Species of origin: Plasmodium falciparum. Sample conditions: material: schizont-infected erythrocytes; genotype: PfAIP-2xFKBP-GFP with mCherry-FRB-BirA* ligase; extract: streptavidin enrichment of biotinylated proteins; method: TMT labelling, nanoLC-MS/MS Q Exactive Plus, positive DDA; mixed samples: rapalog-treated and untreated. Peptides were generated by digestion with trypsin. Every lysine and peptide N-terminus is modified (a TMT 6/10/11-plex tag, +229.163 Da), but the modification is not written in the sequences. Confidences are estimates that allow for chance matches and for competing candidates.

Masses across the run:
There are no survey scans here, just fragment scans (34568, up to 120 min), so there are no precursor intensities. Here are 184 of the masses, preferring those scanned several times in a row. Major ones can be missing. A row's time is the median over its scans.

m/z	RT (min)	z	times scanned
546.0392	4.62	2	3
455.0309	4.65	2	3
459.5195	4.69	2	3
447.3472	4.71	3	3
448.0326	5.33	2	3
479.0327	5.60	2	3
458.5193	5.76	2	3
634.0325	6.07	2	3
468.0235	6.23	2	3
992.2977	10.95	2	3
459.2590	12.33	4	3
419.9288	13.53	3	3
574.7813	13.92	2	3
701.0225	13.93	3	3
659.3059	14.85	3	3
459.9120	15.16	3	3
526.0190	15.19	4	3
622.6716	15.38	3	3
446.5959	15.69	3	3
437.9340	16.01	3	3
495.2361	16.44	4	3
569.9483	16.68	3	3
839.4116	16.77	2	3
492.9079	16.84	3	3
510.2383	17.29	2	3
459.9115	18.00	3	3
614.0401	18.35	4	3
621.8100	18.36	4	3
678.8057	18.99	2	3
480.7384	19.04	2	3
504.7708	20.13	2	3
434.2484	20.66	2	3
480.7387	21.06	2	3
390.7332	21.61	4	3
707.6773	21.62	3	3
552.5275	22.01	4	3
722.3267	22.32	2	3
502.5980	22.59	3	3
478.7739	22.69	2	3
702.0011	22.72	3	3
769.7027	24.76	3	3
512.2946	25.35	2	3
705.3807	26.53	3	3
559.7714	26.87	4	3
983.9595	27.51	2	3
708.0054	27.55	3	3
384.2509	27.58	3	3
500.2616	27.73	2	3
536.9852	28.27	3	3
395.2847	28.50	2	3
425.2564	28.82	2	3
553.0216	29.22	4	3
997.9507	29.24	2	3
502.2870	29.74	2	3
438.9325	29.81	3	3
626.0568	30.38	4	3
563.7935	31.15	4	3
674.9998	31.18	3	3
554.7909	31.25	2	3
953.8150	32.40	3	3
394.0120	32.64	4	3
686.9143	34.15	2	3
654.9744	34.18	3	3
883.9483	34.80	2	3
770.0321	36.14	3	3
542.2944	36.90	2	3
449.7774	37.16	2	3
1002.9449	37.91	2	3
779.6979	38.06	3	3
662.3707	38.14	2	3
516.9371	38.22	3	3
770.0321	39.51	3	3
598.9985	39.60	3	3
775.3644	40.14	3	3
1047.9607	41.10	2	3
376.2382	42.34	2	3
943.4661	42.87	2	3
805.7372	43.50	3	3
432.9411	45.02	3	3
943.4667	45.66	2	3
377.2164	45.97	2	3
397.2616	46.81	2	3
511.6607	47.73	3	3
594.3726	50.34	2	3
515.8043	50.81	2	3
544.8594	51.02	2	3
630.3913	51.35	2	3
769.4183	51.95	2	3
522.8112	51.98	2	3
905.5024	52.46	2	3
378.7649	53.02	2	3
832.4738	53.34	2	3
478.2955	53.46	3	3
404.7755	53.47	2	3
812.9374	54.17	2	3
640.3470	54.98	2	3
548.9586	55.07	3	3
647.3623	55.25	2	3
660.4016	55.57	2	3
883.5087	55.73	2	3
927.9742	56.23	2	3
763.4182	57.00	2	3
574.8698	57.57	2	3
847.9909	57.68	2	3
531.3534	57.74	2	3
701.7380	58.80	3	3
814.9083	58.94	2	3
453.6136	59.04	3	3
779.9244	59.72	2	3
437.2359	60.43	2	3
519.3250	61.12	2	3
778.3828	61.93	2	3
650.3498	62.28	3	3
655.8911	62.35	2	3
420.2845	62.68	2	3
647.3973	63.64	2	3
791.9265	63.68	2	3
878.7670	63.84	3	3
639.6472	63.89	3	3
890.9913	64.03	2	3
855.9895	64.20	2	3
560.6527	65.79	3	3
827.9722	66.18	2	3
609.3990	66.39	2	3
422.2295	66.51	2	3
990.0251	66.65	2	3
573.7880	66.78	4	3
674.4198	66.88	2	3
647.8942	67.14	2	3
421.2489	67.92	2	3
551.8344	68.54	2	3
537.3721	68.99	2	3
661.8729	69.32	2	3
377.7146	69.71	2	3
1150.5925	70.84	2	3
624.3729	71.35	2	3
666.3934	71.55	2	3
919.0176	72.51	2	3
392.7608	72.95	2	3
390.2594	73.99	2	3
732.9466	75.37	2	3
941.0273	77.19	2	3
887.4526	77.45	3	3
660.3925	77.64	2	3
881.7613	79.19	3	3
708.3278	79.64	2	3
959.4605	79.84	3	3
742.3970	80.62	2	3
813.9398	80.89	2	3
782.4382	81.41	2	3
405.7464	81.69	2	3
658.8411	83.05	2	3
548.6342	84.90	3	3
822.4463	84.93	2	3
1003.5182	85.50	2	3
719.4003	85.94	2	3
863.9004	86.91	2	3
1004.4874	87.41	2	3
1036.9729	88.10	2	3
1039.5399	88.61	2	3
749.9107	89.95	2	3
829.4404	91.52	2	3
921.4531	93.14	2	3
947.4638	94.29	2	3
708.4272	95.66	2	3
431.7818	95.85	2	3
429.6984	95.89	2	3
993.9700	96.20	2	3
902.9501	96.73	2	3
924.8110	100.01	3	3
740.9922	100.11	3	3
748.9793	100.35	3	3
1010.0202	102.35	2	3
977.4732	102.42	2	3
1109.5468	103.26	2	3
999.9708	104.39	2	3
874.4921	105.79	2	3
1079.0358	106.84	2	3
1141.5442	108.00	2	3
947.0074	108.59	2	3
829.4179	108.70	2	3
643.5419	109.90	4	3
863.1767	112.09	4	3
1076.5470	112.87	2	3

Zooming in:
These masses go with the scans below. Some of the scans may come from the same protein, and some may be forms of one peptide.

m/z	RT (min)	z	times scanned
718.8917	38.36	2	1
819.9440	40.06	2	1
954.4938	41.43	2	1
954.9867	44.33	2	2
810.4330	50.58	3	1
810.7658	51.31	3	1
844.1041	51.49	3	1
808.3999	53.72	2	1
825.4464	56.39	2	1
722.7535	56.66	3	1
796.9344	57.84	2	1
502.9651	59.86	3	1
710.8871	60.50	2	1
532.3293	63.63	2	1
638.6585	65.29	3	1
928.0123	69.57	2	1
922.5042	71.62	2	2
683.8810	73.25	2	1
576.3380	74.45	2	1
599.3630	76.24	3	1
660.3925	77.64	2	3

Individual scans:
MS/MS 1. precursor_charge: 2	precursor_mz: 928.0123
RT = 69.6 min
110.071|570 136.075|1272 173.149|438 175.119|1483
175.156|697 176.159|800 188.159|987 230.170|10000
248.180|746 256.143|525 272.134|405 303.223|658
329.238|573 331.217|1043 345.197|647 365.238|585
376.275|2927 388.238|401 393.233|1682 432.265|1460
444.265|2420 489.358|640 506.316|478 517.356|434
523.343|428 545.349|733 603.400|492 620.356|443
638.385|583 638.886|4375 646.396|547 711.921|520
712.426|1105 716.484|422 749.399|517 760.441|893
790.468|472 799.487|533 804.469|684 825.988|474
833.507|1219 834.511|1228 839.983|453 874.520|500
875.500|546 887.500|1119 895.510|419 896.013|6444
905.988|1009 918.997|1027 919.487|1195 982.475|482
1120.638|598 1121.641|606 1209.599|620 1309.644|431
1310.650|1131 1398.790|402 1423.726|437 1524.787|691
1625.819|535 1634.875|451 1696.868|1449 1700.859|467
Interpretation: YINEQNM(ox)LNIK via the M+1 peak
Probability: 0.90
Ion assignments: imm Y 136.075, cleaved tag 230.170, a1 365.238, y1 376.275, b1 393.233, y5^2 432.265, y2 489.358, b2 506.316, y3 603.400, b3 620.356, y4 716.484, b4 749.399, p-CH4SO^2 895.510, p-CH4SO^2 13C 896.013, p-NH3^2 918.997

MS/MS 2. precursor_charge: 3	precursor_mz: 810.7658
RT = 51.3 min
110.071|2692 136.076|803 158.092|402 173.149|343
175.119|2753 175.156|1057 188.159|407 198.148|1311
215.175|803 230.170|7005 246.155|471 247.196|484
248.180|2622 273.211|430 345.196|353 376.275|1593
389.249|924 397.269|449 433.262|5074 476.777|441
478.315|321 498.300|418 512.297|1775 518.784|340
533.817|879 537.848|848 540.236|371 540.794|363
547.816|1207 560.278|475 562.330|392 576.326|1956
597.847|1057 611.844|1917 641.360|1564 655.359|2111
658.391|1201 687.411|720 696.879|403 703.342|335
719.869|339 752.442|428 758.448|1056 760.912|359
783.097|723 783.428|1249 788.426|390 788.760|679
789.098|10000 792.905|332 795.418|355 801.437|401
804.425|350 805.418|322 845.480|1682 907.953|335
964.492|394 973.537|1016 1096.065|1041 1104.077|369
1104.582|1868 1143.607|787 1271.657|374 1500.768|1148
Interpretation: YKN(deam)SAAGASM(ox)QSAANITLR via the M+1 peak
Probability: 0.90
Source protein: Pyruvate kinase (PF3D7_0626800, C6KTA4)
Ion assignments: imm Y 136.076, y1-NH3 158.092, y1 175.119, cleaved tag 230.170, y3 389.249, b3^2 433.262, b4^2 476.777, b5^2 512.297, b6^2 547.816, b7^2 576.326, b8^2 611.844, b9^2 655.359, y6 687.411, b10-H2O^2 719.869, y7 758.448, p-CH4SO^3 789.098, b11^2 792.905, p-H2O^3 804.425, y8 845.480, y9 973.537, y11-CH4SO 1143.607, y16-CH4SO 1500.768

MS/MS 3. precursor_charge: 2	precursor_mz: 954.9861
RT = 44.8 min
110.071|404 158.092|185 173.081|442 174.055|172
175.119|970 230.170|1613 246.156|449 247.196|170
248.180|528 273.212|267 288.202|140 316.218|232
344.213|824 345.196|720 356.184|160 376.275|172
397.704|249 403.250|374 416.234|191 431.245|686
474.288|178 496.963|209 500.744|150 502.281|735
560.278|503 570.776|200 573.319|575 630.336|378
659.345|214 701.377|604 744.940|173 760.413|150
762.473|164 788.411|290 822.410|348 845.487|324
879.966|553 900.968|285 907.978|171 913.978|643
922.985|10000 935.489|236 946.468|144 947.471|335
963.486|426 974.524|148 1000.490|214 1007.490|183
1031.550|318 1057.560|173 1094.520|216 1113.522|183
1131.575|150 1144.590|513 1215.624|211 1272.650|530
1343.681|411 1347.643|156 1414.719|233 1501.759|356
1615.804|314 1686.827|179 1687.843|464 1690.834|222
Interpretation: NSAAGASM(ox)Q(deam)SAANITLR
Probability: 0.95
Source protein: Pyruvate kinase (PF3D7_0626800, C6KTA4)
Ion assignments: y1-NH3 158.092, y1 175.119, cleaved tag 230.170, y2 288.202, a1 316.218, b1 344.213, a2 403.250, b2 431.245, a3 474.288, b3 502.281, b4 573.319, b5 630.336, b6 701.377, a7 760.413, b7 788.411, y8 845.487, p-CH4SO^2 922.985, p-NH3^2 946.468, y9 974.524, b9-CH4SO 1000.490, y10-CH4SO 1057.560, y11-CH4SO 1144.590, y12-CH4SO 1215.624, y13-CH4SO 1272.650, y14-CH4SO 1343.681, y15-CH4SO 1414.719, y16-CH4SO 1501.759

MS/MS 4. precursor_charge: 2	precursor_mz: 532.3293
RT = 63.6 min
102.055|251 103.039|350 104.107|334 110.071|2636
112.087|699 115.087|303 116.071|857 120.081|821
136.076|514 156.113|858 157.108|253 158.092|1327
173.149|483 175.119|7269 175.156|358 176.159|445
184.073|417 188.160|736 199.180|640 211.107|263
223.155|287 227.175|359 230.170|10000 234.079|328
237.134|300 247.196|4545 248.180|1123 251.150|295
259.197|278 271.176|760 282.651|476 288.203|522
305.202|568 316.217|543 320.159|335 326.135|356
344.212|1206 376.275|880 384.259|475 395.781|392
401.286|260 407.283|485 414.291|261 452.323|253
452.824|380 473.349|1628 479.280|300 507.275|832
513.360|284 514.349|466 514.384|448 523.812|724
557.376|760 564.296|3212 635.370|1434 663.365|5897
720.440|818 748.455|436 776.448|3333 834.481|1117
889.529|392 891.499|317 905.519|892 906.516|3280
Interpretation: NYGVLLR
Probability: 0.99
Source protein: 60S ribosomal protein L18a (PF3D7_1341200, Q8IDS6)
Ion assignments: imm R-NH3 112.087, imm Y 136.076, y1-H2O 157.108, y1-NH3 158.092, y1 175.119, internal LL-CO 199.180, internal LL 227.175, cleaved tag 230.170, y2-NH3 271.176, y2 288.203, a1 316.217, internal YGV 320.159, b1 344.212, y3-NH3 384.259, y3 401.286, a2 479.280, b2 507.275, p-NH3^2 523.812, y5 557.376, b3 564.296, a4 635.370, b4 663.365, y6 720.440, a5 748.455, b5 776.448, b6 889.529

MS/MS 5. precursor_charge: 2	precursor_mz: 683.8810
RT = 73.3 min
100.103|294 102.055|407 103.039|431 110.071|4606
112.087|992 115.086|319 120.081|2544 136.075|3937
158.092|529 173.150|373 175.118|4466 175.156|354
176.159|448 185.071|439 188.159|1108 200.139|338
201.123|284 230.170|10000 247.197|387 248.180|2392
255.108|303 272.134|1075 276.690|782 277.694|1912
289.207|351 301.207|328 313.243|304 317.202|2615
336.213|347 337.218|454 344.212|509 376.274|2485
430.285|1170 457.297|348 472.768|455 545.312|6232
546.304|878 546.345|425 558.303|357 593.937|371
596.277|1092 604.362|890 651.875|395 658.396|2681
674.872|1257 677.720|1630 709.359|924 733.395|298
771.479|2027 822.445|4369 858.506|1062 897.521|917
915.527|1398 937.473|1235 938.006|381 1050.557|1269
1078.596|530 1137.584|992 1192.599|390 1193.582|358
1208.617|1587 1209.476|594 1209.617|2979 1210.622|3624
Interpretation: SLDIISGYNR
Probability: 0.99
Source protein: ATP-dependent RNA helicase DDX60, putative (PF3D7_0903400, Q8I3B4)
Ion assignments: imm R-NH3 112.087, imm Y 136.075, y1-NH3 158.092, y1 175.118, internal IS 201.123, cleaved tag 230.170, y2-NH3 272.134, a1 289.207, b1 317.202, b2 430.285, b3 545.312, y5 596.277, b4 658.396, p-H2O^2 674.872, y6 709.359, b5 771.479, y7 822.445, b6 858.506, b7-H2O 897.521, b7 915.527, y8 937.473, y9 1050.557, b8 1078.596

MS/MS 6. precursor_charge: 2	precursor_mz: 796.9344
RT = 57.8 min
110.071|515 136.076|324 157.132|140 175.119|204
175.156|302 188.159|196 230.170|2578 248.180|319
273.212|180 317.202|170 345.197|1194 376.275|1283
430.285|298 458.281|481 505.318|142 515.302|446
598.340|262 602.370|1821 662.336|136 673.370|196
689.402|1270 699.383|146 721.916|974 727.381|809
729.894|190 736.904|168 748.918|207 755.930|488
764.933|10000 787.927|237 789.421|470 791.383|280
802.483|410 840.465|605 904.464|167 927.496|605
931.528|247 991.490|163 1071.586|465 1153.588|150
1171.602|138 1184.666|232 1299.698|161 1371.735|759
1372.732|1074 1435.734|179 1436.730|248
Interpretation: DLGM(ox)EISPEK
Probability: 0.99
Source protein: Pyruvate kinase (PF3D7_0626800, C6KTA4)
Ion assignments: cleaved tag 230.170, a1 317.202, b1 345.197, y1 376.275, a2 430.285, b2 458.281, y2 505.318, b3 515.302, b4-CH4SO 598.340, y3 602.370, b4 662.336, y4 689.402, b5-CH4SO 727.381, p-CH4SO^2 764.933, p-H2O^2 787.927, b5 791.383, y5 802.483, b6-CH4SO 840.465, b6 904.464, b7-CH4SO 927.496, y6 931.528, b7 991.490, y8-CH4SO 1071.586, b9-CH4SO 1153.588, y9-CH4SO 1184.666

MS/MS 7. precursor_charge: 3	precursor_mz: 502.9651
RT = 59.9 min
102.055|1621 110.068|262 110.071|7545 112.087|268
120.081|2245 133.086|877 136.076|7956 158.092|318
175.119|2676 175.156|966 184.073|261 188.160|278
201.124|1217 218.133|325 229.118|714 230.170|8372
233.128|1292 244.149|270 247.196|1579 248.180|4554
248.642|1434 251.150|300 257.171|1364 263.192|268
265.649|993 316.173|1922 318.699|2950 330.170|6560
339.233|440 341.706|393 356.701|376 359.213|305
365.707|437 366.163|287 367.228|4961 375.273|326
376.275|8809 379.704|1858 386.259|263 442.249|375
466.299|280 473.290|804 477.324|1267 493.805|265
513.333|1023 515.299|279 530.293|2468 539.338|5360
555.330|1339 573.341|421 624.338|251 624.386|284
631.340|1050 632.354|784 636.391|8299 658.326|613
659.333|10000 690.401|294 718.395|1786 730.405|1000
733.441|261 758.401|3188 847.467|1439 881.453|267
Interpretation: HYEVLPYK
Probability: 0.99
Source protein: ATP-dependent RNA helicase DDX60, putative (PF3D7_0903400, Q8I3B4)
Ion assignments: imm E 102.055, imm H 110.071, imm Y 136.076, internal EV-CO 201.124, internal EV 229.118, cleaved tag 230.170, b2^2 265.649, y3^2 318.699, b3^2 330.170, a1 339.233, b1 367.228, y1 376.275, b4^2 379.704, b2 530.293, y2 539.338, a3 631.340, y3 636.391, b3 659.333, a4 730.405, b4 758.401

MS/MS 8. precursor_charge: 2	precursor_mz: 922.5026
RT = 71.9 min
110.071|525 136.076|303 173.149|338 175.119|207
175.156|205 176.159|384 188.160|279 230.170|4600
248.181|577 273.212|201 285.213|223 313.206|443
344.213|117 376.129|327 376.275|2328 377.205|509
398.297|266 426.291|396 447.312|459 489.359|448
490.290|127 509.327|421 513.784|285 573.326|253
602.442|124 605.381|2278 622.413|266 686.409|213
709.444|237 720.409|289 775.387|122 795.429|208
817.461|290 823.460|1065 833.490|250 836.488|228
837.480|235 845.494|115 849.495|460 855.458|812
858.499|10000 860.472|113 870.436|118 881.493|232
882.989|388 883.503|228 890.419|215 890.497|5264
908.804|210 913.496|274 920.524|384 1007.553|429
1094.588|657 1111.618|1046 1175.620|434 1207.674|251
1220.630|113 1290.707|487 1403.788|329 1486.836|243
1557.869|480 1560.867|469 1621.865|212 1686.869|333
Interpretation: M(ox)LM(ox)LSSSLDGTAK
Probability: 0.99
Source protein: Eukaryotic translation initiation factor 3 subunit I (PF3D7_0716800, Q8IBT2)
Ion assignments: cleaved tag 230.170, y1 376.275, b1 377.205, b2-CH4SO 426.291, y2 447.312, b2 490.290, b3-CH4SO 573.326, y4 605.381, b4-CH4SO 686.409, y5 720.409, y6 833.490, b6-CH4SO 860.472, p-CH4SO^2 890.497, p-H2O^2 913.496, y7 920.524, y8 1007.553, y9 1094.588, b9-CH4SO 1175.620, y10 1207.674, y11-CH4SO 1290.707, y12-CH4SO 1403.788

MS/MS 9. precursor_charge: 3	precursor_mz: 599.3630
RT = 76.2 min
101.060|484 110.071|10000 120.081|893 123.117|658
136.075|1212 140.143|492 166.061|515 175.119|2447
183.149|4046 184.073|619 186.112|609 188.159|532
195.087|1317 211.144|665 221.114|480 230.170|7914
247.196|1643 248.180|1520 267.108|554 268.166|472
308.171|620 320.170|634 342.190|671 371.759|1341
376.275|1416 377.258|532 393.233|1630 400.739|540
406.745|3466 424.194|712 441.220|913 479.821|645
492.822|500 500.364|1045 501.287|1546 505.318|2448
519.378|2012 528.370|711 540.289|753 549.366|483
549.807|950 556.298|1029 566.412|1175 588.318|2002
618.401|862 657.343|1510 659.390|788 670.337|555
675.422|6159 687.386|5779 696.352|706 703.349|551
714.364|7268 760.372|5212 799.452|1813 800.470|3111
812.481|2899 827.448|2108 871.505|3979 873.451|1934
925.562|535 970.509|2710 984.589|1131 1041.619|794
Interpretation: VGDSVIAIHGIKE
Probability: 0.99
Source protein: Pyruvate kinase (PF3D7_0626800, C6KTA4)
Ion assignments: imm H 110.071, cleaved tag 230.170, internal IHG 308.171, y5^2 406.745, b3 501.287, y2 505.318, internal GIK 528.370, b4 588.318, y3 618.401, a5 659.390, y4 675.422, b5 687.386, b6 800.470, y5 812.481, b7 871.505, y6 925.562, b8 984.589

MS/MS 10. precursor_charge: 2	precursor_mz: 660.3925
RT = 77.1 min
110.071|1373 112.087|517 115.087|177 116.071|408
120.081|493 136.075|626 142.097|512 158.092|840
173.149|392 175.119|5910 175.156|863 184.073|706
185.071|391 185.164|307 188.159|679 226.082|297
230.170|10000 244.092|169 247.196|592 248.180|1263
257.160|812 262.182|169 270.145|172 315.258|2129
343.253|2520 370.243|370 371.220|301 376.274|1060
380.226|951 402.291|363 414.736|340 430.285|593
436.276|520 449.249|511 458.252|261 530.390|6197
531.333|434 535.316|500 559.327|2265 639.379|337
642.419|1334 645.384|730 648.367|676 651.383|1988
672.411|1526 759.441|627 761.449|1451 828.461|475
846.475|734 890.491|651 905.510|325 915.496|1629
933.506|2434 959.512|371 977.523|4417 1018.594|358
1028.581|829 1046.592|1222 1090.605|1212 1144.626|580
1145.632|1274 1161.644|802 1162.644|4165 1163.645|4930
Interpretation: ISEISSSLVR
Probability: 0.99
Source protein: 60S ribosomal protein L18a (PF3D7_1341200, Q8IDS6)
Ion assignments: imm R-NH3 112.087, y1-NH3 158.092, y1 175.119, cleaved tag 230.170, y2-NH3 257.160, a1 315.258, b1 343.253, y3-NH3 370.243, a2 402.291, b2 430.285, a3 531.333, b3 559.327, y6 648.367, p-H2O^2 651.383, b4 672.411, b5 759.441, y7 761.449, b6-H2O 828.461, b6 846.475, y8 890.491, a7 905.510, b7-H2O 915.496, b7 933.506, y9-H2O 959.512, y9 977.523, a8 1018.594, b8-H2O 1028.581, b8 1046.592

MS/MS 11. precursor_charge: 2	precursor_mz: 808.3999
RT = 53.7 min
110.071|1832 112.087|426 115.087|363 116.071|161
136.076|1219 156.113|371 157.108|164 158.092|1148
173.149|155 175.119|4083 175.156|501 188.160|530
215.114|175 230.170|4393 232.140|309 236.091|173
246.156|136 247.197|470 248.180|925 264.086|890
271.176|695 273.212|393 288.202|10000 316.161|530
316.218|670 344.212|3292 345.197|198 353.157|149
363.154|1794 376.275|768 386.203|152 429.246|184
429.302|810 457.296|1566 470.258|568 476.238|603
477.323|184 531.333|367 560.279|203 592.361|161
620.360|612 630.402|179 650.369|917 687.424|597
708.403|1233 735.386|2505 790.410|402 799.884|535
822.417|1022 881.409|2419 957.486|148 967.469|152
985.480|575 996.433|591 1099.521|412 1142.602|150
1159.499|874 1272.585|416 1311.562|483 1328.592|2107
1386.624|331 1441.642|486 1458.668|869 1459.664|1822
Interpretation: NIYDSYNNDIR
Probability: 0.99
Source protein: ATP-dependent RNA helicase DDX60, putative (PF3D7_0903400, Q8I3B4)
Ion assignments: imm R-NH3 112.087, imm Y 136.076, y1-H2O 157.108, y1-NH3 158.092, y1 175.119, cleaved tag 230.170, y2-NH3 271.176, y2 288.202, y5^2 316.161, a1 316.218, b1 344.212, y3-NH3 386.203, a2 429.302, b2 457.296, a3 592.361, b3 620.360, b4 735.386, p-NH3^2 799.884, b5 822.417, y7 881.409, a6 957.486, b6-H2O 967.469, b6 985.480, y8 996.433, b7 1099.521, y9 1159.499, y10 1272.585, b9-NH3 1311.562, b9 1328.592

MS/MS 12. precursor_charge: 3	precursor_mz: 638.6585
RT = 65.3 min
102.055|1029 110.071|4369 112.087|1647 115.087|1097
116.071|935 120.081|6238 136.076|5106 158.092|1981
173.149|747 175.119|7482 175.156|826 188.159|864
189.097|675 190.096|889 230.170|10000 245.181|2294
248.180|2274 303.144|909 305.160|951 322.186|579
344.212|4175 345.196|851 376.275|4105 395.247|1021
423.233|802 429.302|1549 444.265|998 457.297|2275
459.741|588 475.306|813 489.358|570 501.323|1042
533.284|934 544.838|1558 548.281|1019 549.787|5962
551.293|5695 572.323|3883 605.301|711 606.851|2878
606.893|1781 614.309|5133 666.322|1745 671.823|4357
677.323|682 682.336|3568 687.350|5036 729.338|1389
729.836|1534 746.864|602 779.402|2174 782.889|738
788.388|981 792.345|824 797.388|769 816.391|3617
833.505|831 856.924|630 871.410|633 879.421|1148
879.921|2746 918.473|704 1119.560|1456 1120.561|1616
Interpretation: NIN(deam)DEYRLDQTFR
Probability: 0.99
Source protein: Glideosome associated protein with multiple membrane spans 3 (PF3D7_1406800, Q8IM26)
Ion assignments: imm E 102.055, imm R-NH3 112.087, imm F 120.081, imm Y 136.076, y1-NH3 158.092, y1 175.119, cleaved tag 230.170, y2-NH3 305.160, y2 322.186, b1 344.212, y3 423.233, a2 429.302, b2 457.297, y7-NH3^2 459.741, y4-H2O 533.284, internal YRLD 548.281, y8^2 549.787, y4 551.293, b3 572.323, y9-H2O^2 605.301, y9^2 614.309, y5 666.322, y10^2 671.823, b9^2 682.336, b4 687.350, y11^2 729.338, y11^2 13C 729.836, y6 779.402, b5 816.391, y7-NH3 918.473

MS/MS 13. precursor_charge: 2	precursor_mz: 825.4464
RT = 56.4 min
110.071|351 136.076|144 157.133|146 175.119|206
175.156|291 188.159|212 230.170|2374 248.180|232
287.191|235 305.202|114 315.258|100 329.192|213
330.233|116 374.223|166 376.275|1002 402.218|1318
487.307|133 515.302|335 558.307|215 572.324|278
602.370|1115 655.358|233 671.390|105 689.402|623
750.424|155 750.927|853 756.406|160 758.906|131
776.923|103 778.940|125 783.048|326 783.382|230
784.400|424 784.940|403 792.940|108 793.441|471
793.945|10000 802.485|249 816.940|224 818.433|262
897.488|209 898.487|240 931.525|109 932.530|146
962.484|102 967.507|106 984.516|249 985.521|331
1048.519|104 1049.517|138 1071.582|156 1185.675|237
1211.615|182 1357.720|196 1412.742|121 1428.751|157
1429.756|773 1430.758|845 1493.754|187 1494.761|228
Against scan 6, this peptide measures about 57.02 Da heavier. The peaks in common include that scan's y1, y3, y4, y5 and y6. Shifted by that mass: scan 6's b1 to 402.218 (b2 here), b2 to 515.302 (b3 here), b3 to 572.324 (b4 here), b7 to 1048.519 (b8 here).
Interpretation: GDLGM(ox)EISPEK
Probability: 0.99
Source protein: Pyruvate kinase (PF3D7_0626800, C6KTA4)
Ion assignments: cleaved tag 230.170, b1 287.191, a2 374.223, y1 376.275, b2 402.218, a3 487.307, b3 515.302, b4 572.324, y3 602.370, b5-CH4SO 655.358, y4-H2O 671.390, y4 689.402, b6-CH4SO 784.400, p-CH4SO^2 793.441, y5 802.485, b7-CH4SO 897.488, y6 931.525, b8-CH4SO 984.516, b8 1048.519, y8-CH4SO 1071.582

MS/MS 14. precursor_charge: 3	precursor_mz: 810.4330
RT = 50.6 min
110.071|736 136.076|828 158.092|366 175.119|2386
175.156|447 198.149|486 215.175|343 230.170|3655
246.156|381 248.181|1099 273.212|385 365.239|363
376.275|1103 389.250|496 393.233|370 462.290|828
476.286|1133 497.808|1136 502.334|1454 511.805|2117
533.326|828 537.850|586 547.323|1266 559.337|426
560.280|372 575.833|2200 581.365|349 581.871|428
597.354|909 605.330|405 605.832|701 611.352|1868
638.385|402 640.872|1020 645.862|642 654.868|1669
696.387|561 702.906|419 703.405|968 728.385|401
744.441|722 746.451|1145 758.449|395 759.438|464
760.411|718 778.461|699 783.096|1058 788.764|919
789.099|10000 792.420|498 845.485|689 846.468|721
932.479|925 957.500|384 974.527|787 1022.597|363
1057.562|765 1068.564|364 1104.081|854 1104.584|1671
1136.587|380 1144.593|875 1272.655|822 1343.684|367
Compared with scan 3, this peptide measures about 520.32 Da heavier. Recurring here: scan 3's y1 and y9. Moved by the same mass: that scan's b3 to 1022.597 (b5 here).
Interpretation: YKNSAAGASM(ox)QSAAN(deam)ITLR
Probability: 0.95
Source protein: Pyruvate kinase (PF3D7_0626800, C6KTA4)
Ion assignments: imm Y 136.076, y1-NH3 158.092, y1 175.119, cleaved tag 230.170, a1 365.239, y3 389.250, b1 393.233, b4^2 476.286, y4 502.334, b5^2 511.805, b6^2 547.323, internal KNS 559.337, b7^2 575.833, b8^2 611.352, b9-H2O^2 645.862, b9^2 654.868, b10^2 728.385, y7 759.438, p-CH4SO^3 789.099, b11^2 792.420, y8 846.468, y9-NH3 957.500, y9 974.527, b5 1022.597, y10-CH4SO 1057.562, y11-CH4SO 1144.593, y13-CH4SO 1272.655, y14-CH4SO 1343.684

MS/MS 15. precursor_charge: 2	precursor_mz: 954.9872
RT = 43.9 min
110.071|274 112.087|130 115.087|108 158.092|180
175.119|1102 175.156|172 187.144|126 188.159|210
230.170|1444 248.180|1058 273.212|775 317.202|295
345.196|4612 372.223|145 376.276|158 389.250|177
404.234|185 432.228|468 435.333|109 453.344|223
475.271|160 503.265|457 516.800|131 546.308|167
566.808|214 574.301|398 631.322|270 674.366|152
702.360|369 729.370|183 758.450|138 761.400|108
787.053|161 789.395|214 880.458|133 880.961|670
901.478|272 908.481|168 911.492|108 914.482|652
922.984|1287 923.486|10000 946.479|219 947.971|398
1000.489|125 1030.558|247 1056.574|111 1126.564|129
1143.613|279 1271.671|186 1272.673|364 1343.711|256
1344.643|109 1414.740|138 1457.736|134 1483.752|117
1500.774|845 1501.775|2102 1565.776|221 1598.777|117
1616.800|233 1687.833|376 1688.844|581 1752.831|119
Interpretation: N(deam)SAAGASM(ox)QSAANITLR
Probability: 0.99
Source protein: Pyruvate kinase (PF3D7_0626800, C6KTA4)
Ion assignments: imm R-NH3 112.087, y1-NH3 158.092, y1 175.119, cleaved tag 230.170, a1 317.202, b1 345.196, y3-NH3 372.223, y3 389.250, a2 404.234, b2 432.228, a3 475.271, b3 503.265, a4 546.308, b4 574.301, b5 631.322, a6 674.366, b6 702.360, y7 758.450, a7 761.400, b7 789.395, p-CH4SO^2 922.984, p-NH3^2 946.479, b9-CH4SO 1000.489, y10-CH4SO 1056.574, y11-CH4SO 1143.613, y13-CH4SO 1271.671, y16-CH4SO 1500.774

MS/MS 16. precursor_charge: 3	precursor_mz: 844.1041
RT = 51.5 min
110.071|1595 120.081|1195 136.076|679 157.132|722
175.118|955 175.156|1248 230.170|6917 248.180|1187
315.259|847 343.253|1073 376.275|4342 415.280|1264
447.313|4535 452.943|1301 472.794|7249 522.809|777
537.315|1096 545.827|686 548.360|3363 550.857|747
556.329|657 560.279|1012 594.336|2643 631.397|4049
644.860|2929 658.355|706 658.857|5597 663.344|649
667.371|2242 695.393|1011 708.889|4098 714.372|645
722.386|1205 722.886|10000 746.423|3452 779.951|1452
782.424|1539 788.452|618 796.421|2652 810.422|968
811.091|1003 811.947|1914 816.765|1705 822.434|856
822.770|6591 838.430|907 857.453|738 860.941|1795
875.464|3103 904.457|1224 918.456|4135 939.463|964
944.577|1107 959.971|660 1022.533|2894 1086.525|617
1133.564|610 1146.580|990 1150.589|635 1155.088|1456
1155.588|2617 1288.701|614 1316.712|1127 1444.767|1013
Interpretation: IKEDENEQFEDM(ox)TAK
Probability: 0.99
Source protein: Zinc finger protein, putative (PF3D7_0615600, C6KSZ7)
Ion assignments: imm F 120.081, cleaved tag 230.170, a1 315.259, b1 343.253, y1 376.275, b3^2 415.280, y2 447.313, b4^2 472.794, b5^2 537.315, y3 548.360, b6^2 594.336, y4-CH4SO 631.397, b7^2 658.857, y4 695.393, b8-NH3^2 714.372, b8^2 722.886, y5-CH4SO 746.423, b9^2 796.421, y5 810.422, p-CH4SO^3 822.770, p-NH3^3 838.430, b10^2 860.941, y6-CH4SO 875.464, b11^2 918.456, y6 939.463, b4 944.577, y7-CH4SO 1022.533, y7 1086.525, y8-CH4SO 1150.589, b7 1316.712, b8 1444.767

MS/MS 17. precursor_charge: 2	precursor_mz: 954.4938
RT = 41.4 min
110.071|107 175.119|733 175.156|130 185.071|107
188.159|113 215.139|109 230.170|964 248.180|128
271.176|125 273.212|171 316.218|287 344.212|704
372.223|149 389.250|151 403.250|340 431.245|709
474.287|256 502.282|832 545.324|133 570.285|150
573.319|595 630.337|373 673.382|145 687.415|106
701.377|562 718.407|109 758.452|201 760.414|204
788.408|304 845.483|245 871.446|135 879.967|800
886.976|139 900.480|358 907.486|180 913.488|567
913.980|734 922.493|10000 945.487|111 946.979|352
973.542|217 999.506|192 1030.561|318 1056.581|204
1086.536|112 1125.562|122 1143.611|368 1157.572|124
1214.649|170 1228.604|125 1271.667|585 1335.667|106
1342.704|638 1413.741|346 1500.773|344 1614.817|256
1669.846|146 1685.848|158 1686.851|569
Relative to scan 3, this peptide measures about 0.98 Da lighter. Shared peaks include that scan's b2, b3, b4, b5, b6, b7, y1 and y8. Moved by the same mass: that scan's y9 to 973.542.
Interpretation: NSAAGASM(ox)QSAANITLR
Probability: 0.99
Source protein: Pyruvate kinase (PF3D7_0626800, C6KTA4)
Ion assignments: y1 175.119, cleaved tag 230.170, y2-NH3 271.176, a1 316.218, b1 344.212, y3-NH3 372.223, y3 389.250, a2 403.250, b2 431.245, a3 474.287, b3 502.282, a4 545.324, b4 573.319, b5 630.337, a6 673.382, y6 687.415, b6 701.377, y7 758.452, a7 760.414, b7 788.408, y8 845.483, b8-CH4SO 871.446, p-CH4SO^2 922.493, p-H2O^2 945.487, y9 973.542, b9-CH4SO 999.506, y10-CH4SO 1056.581, b10-CH4SO 1086.536, y11-CH4SO 1143.611, b11-CH4SO 1157.572, y12-CH4SO 1214.649, b12-CH4SO 1228.604, y13-CH4SO 1271.667, y13 1335.667, y14-CH4SO 1342.704, y15-CH4SO 1413.741, y16-CH4SO 1500.773

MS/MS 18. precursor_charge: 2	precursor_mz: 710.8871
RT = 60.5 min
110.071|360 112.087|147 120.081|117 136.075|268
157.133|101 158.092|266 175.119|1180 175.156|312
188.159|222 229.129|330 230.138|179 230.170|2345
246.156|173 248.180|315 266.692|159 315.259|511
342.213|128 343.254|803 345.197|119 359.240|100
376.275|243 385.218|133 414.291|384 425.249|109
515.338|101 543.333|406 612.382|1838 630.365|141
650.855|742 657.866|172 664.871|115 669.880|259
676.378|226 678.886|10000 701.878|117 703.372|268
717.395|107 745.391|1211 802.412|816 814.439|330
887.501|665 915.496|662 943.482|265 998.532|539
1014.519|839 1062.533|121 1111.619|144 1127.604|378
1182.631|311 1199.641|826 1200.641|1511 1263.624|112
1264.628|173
Interpretation: LAESDGIM(ox)IAR
Probability: 0.99
Source protein: Pyruvate kinase (PF3D7_0626800, C6KTA4)
Ion assignments: imm R-NH3 112.087, y1-NH3 158.092, y1 175.119, y2-NH3 229.129, cleaved tag 230.170, y2 246.156, a1 315.259, y3-NH3 342.213, b1 343.254, y3 359.240, b2 414.291, a3 515.338, b3 543.333, y6-CH4SO 612.382, b4 630.365, y6 676.378, p-CH4SO^2 678.886, p-H2O^2 701.878, a5 717.395, b5 745.391, b6 802.412, y8-CH4SO 814.439, a7 887.501, b7 915.496, y9-CH4SO 943.482, b8-CH4SO 998.532, y10-CH4SO 1014.519, b8 1062.533, b9-CH4SO 1111.619

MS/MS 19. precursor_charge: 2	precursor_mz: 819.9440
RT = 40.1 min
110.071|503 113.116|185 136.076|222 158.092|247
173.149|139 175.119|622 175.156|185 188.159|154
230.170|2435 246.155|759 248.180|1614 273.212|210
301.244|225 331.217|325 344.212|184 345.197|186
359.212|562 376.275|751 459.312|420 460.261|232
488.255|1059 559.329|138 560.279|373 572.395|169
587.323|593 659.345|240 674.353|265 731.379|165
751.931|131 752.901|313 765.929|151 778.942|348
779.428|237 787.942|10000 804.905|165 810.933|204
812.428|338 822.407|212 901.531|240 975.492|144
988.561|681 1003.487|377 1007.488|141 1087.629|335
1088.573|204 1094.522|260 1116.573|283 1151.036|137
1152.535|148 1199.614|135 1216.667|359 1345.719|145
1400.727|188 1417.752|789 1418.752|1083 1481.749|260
Interpretation: EEVSGGTNLM(ox)K
Probability: 0.99
Source protein: Pyruvate kinase (PF3D7_0626800, C6KTA4)
Ion assignments: cleaved tag 230.170, a1 331.217, b1 359.212, y1 376.275, y2-CH4SO 459.312, a2 460.261, b2 488.255, a3 559.329, y3-CH4SO 572.395, b3 587.323, b4 674.353, b5 731.379, p-CH4SO^2 787.942, p-H2O^2 810.933, y7-CH4SO 901.531, a8 975.492, y8-CH4SO 988.561, b8 1003.487, y9-CH4SO 1087.629, a9 1088.573, b9 1116.573, b10-CH4SO 1199.614, y10-CH4SO 1216.667

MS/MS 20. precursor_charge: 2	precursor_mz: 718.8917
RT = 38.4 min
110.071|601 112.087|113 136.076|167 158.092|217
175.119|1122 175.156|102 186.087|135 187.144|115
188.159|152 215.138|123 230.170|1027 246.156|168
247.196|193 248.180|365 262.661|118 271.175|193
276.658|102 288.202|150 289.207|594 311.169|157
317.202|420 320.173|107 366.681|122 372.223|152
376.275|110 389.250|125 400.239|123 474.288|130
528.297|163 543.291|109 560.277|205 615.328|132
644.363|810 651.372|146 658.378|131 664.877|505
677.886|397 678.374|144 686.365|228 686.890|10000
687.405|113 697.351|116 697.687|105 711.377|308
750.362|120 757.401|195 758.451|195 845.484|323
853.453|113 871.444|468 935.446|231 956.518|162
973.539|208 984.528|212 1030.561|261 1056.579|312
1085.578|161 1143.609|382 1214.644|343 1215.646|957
Compared with scan 17, this peptide measures about 471.20 Da lighter. Recurring here: scan 17's y1, y3, y7, y8 and y9. Moved by the same mass: that scan's b7 to 317.202 (b1 here).
Interpretation: SM(ox)QSAANITLR
Probability: 0.99
Source protein: Pyruvate kinase (PF3D7_0626800, C6KTA4)
Ion assignments: imm R-NH3 112.087, y1-NH3 158.092, y1 175.119, cleaved tag 230.170, y2-NH3 271.175, y2 288.202, a1 289.207, b1 317.202, y3-NH3 372.223, y3 389.250, b2-CH4SO 400.239, b3-CH4SO 528.297, b4-CH4SO 615.328, b5-CH4SO 686.365, p-CH4SO^2 686.890, b5 750.362, b6-CH4SO 757.401, y7 758.451, y8 845.484, b7-CH4SO 871.444, b7 935.446, y9-NH3 956.518, y9 973.539, b8-CH4SO 984.528, y10-CH4SO 1056.579, b9-CH4SO 1085.578

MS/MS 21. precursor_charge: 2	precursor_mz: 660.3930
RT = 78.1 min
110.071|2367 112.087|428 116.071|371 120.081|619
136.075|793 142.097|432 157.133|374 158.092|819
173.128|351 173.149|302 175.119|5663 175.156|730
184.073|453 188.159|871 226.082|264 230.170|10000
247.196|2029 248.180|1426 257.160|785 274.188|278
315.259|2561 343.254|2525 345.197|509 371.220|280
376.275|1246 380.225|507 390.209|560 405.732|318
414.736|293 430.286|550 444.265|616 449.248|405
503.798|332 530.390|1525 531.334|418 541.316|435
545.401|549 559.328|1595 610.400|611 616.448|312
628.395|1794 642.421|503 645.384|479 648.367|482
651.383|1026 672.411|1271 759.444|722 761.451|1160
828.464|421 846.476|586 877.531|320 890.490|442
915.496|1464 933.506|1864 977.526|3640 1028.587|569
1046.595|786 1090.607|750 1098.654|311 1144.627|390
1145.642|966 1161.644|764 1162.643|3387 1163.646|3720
The same precursor as scan 10. Recurring here: that scan's b6, b7, b8, y1, y6, y7, y8 and y9.
Interpretation: ISEISSSLVR
Probability: 0.99
Source protein: 60S ribosomal protein L18a (PF3D7_1341200, Q8IDS6)
Ion assignments: imm R-NH3 112.087, y1-NH3 158.092, y1 175.119, cleaved tag 230.170, y2-NH3 257.160, y2 274.188, a1 315.259, b1 343.254, b2 430.286, a3 531.334, b3-H2O 541.316, b3 559.328, y6 648.367, p-H2O^2 651.383, b4 672.411, b5 759.444, y7 761.451, b6-H2O 828.464, b6 846.476, y8 890.490, b7-H2O 915.496, b7 933.506, y9 977.526, b8-H2O 1028.587, b8 1046.595

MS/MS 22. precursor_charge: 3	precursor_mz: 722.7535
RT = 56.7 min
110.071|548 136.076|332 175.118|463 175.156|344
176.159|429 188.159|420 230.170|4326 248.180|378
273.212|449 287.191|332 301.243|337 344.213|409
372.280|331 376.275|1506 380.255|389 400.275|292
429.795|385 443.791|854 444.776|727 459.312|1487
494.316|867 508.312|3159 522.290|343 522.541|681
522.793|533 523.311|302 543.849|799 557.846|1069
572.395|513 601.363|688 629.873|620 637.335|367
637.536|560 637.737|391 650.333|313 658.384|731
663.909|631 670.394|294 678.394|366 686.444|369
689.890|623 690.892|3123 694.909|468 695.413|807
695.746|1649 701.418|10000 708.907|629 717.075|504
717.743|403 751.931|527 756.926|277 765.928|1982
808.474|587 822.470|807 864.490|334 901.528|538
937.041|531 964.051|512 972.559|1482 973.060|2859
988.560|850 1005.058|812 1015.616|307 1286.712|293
Interpretation: GIKEEVSGGTNLM(ox)K
Probability: 0.99
Source protein: Pyruvate kinase (PF3D7_0626800, C6KTA4)
Ion assignments: cleaved tag 230.170, b1 287.191, a2 372.280, y1 376.275, b2 400.275, b4^2 443.791, y2-CH4SO 459.312, b5^2 508.312, y2 523.311, b6^2 557.846, y3-CH4SO 572.395, b7^2 601.363, b8^2 629.873, b9^2 658.384, p-CH4SO^3 701.418, b10^2 708.907, p-NH3^3 717.075, b11-H2O^2 756.926, b11^2 765.928, b12^2 822.470, y7-CH4SO 901.528, y8-CH4SO 988.560, b5 1015.616

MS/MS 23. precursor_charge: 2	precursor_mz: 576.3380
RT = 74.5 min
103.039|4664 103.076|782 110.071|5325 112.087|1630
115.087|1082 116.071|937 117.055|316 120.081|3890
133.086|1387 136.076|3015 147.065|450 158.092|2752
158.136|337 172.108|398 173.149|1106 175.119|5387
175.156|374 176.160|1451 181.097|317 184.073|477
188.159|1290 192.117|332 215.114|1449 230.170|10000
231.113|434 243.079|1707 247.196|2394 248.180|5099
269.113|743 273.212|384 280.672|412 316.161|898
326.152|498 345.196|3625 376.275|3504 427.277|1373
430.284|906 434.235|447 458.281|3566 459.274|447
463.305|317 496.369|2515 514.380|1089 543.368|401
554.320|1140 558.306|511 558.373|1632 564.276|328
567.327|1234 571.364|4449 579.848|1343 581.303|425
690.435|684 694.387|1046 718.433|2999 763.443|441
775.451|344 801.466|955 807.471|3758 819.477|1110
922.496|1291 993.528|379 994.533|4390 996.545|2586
Interpretation: DLLFTTGR
Probability: 0.99
Source protein: Eukaryotic translation initiation factor 3 subunit I (PF3D7_0716800, Q8IBT2)
Ion assignments: imm R-NH3 112.087, imm F 120.081, y1-NH3 158.092, y1 175.119, y2-NH3 215.114, cleaved tag 230.170, y3-NH3 316.161, b1 345.196, a2 430.284, y4 434.235, b2 458.281, a3 543.368, y5-NH3 564.276, p-H2O^2 567.327, b3 571.364, y5 581.303, a4 690.435, y6 694.387, b4 718.433, b5-H2O 801.466, y7 807.471, b5 819.477

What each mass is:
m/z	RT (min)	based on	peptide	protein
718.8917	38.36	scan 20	SM(ox)QSAANITLR	Pyruvate kinase (C6KTA4)
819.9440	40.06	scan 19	EEVSGGTNLM(ox)K	Pyruvate kinase (C6KTA4)
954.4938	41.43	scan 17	NSAAGASM(ox)QSAANITLR	Pyruvate kinase (C6KTA4)
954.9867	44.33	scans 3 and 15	N(deam)SAAGASM(ox)QSAANITLR	Pyruvate kinase (C6KTA4)
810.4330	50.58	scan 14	YKNSAAGASM(ox)QSAAN(deam)ITLR	Pyruvate kinase (C6KTA4)
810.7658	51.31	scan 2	YKN(deam)SAAGASM(ox)QSAANITLR via the M+1 peak	Pyruvate kinase (C6KTA4)
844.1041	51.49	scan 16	IKEDENEQFEDM(ox)TAK	Zinc finger protein, putative (C6KSZ7)
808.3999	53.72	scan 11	NIYDSYNNDIR	ATP-dependent RNA helicase DDX60, putative (Q8I3B4)
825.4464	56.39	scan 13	GDLGM(ox)EISPEK	Pyruvate kinase (C6KTA4)
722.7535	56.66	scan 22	GIKEEVSGGTNLM(ox)K	Pyruvate kinase (C6KTA4)
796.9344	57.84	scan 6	DLGM(ox)EISPEK	Pyruvate kinase (C6KTA4)
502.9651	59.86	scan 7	HYEVLPYK	ATP-dependent RNA helicase DDX60, putative (Q8I3B4)
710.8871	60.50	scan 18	LAESDGIM(ox)IAR	Pyruvate kinase (C6KTA4)
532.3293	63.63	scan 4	NYGVLLR	60S ribosomal protein L18a (Q8IDS6)
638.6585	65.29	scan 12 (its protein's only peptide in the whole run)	NIN(deam)DEYRLDQTFR	Glideosome associated protein with multiple membrane spans 3 (Q8IM26) (rests on one peptide)
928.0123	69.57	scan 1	YINEQNM(ox)LNIK via the M+1 peak	-
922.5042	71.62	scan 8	M(ox)LM(ox)LSSSLDGTAK	Eukaryotic translation initiation factor 3 subunit I (Q8IBT2)
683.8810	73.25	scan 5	SLDIISGYNR	ATP-dependent RNA helicase DDX60, putative (Q8I3B4)
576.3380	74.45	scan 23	DLLFTTGR	Eukaryotic translation initiation factor 3 subunit I (Q8IBT2)
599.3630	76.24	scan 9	VGDSVIAIHGIKE	Pyruvate kinase (C6KTA4)
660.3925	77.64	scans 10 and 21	ISEISSSLVR	60S ribosomal protein L18a (Q8IDS6)

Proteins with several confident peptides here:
- Scans 2, 3, 6, 9, 13, 14, 15, 17, 18, 19, 20 and 22: 9 peptides of Pyruvate kinase (PF3D7_0626800, C6KTA4). These scans cover residues 6-24, 269-290 and 484-506 of its 511 residues.
- Scans 4, 10 and 21: 2 peptides of 60S ribosomal protein L18a (PF3D7_1341200, Q8IDS6). These scans cover residues 83-89 and 135-144 of its 184 residues.
- Scans 5, 7 and 11: 3 peptides of ATP-dependent RNA helicase DDX60, putative (PF3D7_0903400, Q8I3B4). These scans cover residues 286-296, 990-999 and 1839-1846 of its 2536 residues.
- Scans 8 and 23: 2 peptides of Eukaryotic translation initiation factor 3 subunit I (PF3D7_0716800, Q8IBT2). These scans cover residues 23-30 and 197-209 of its 327 residues.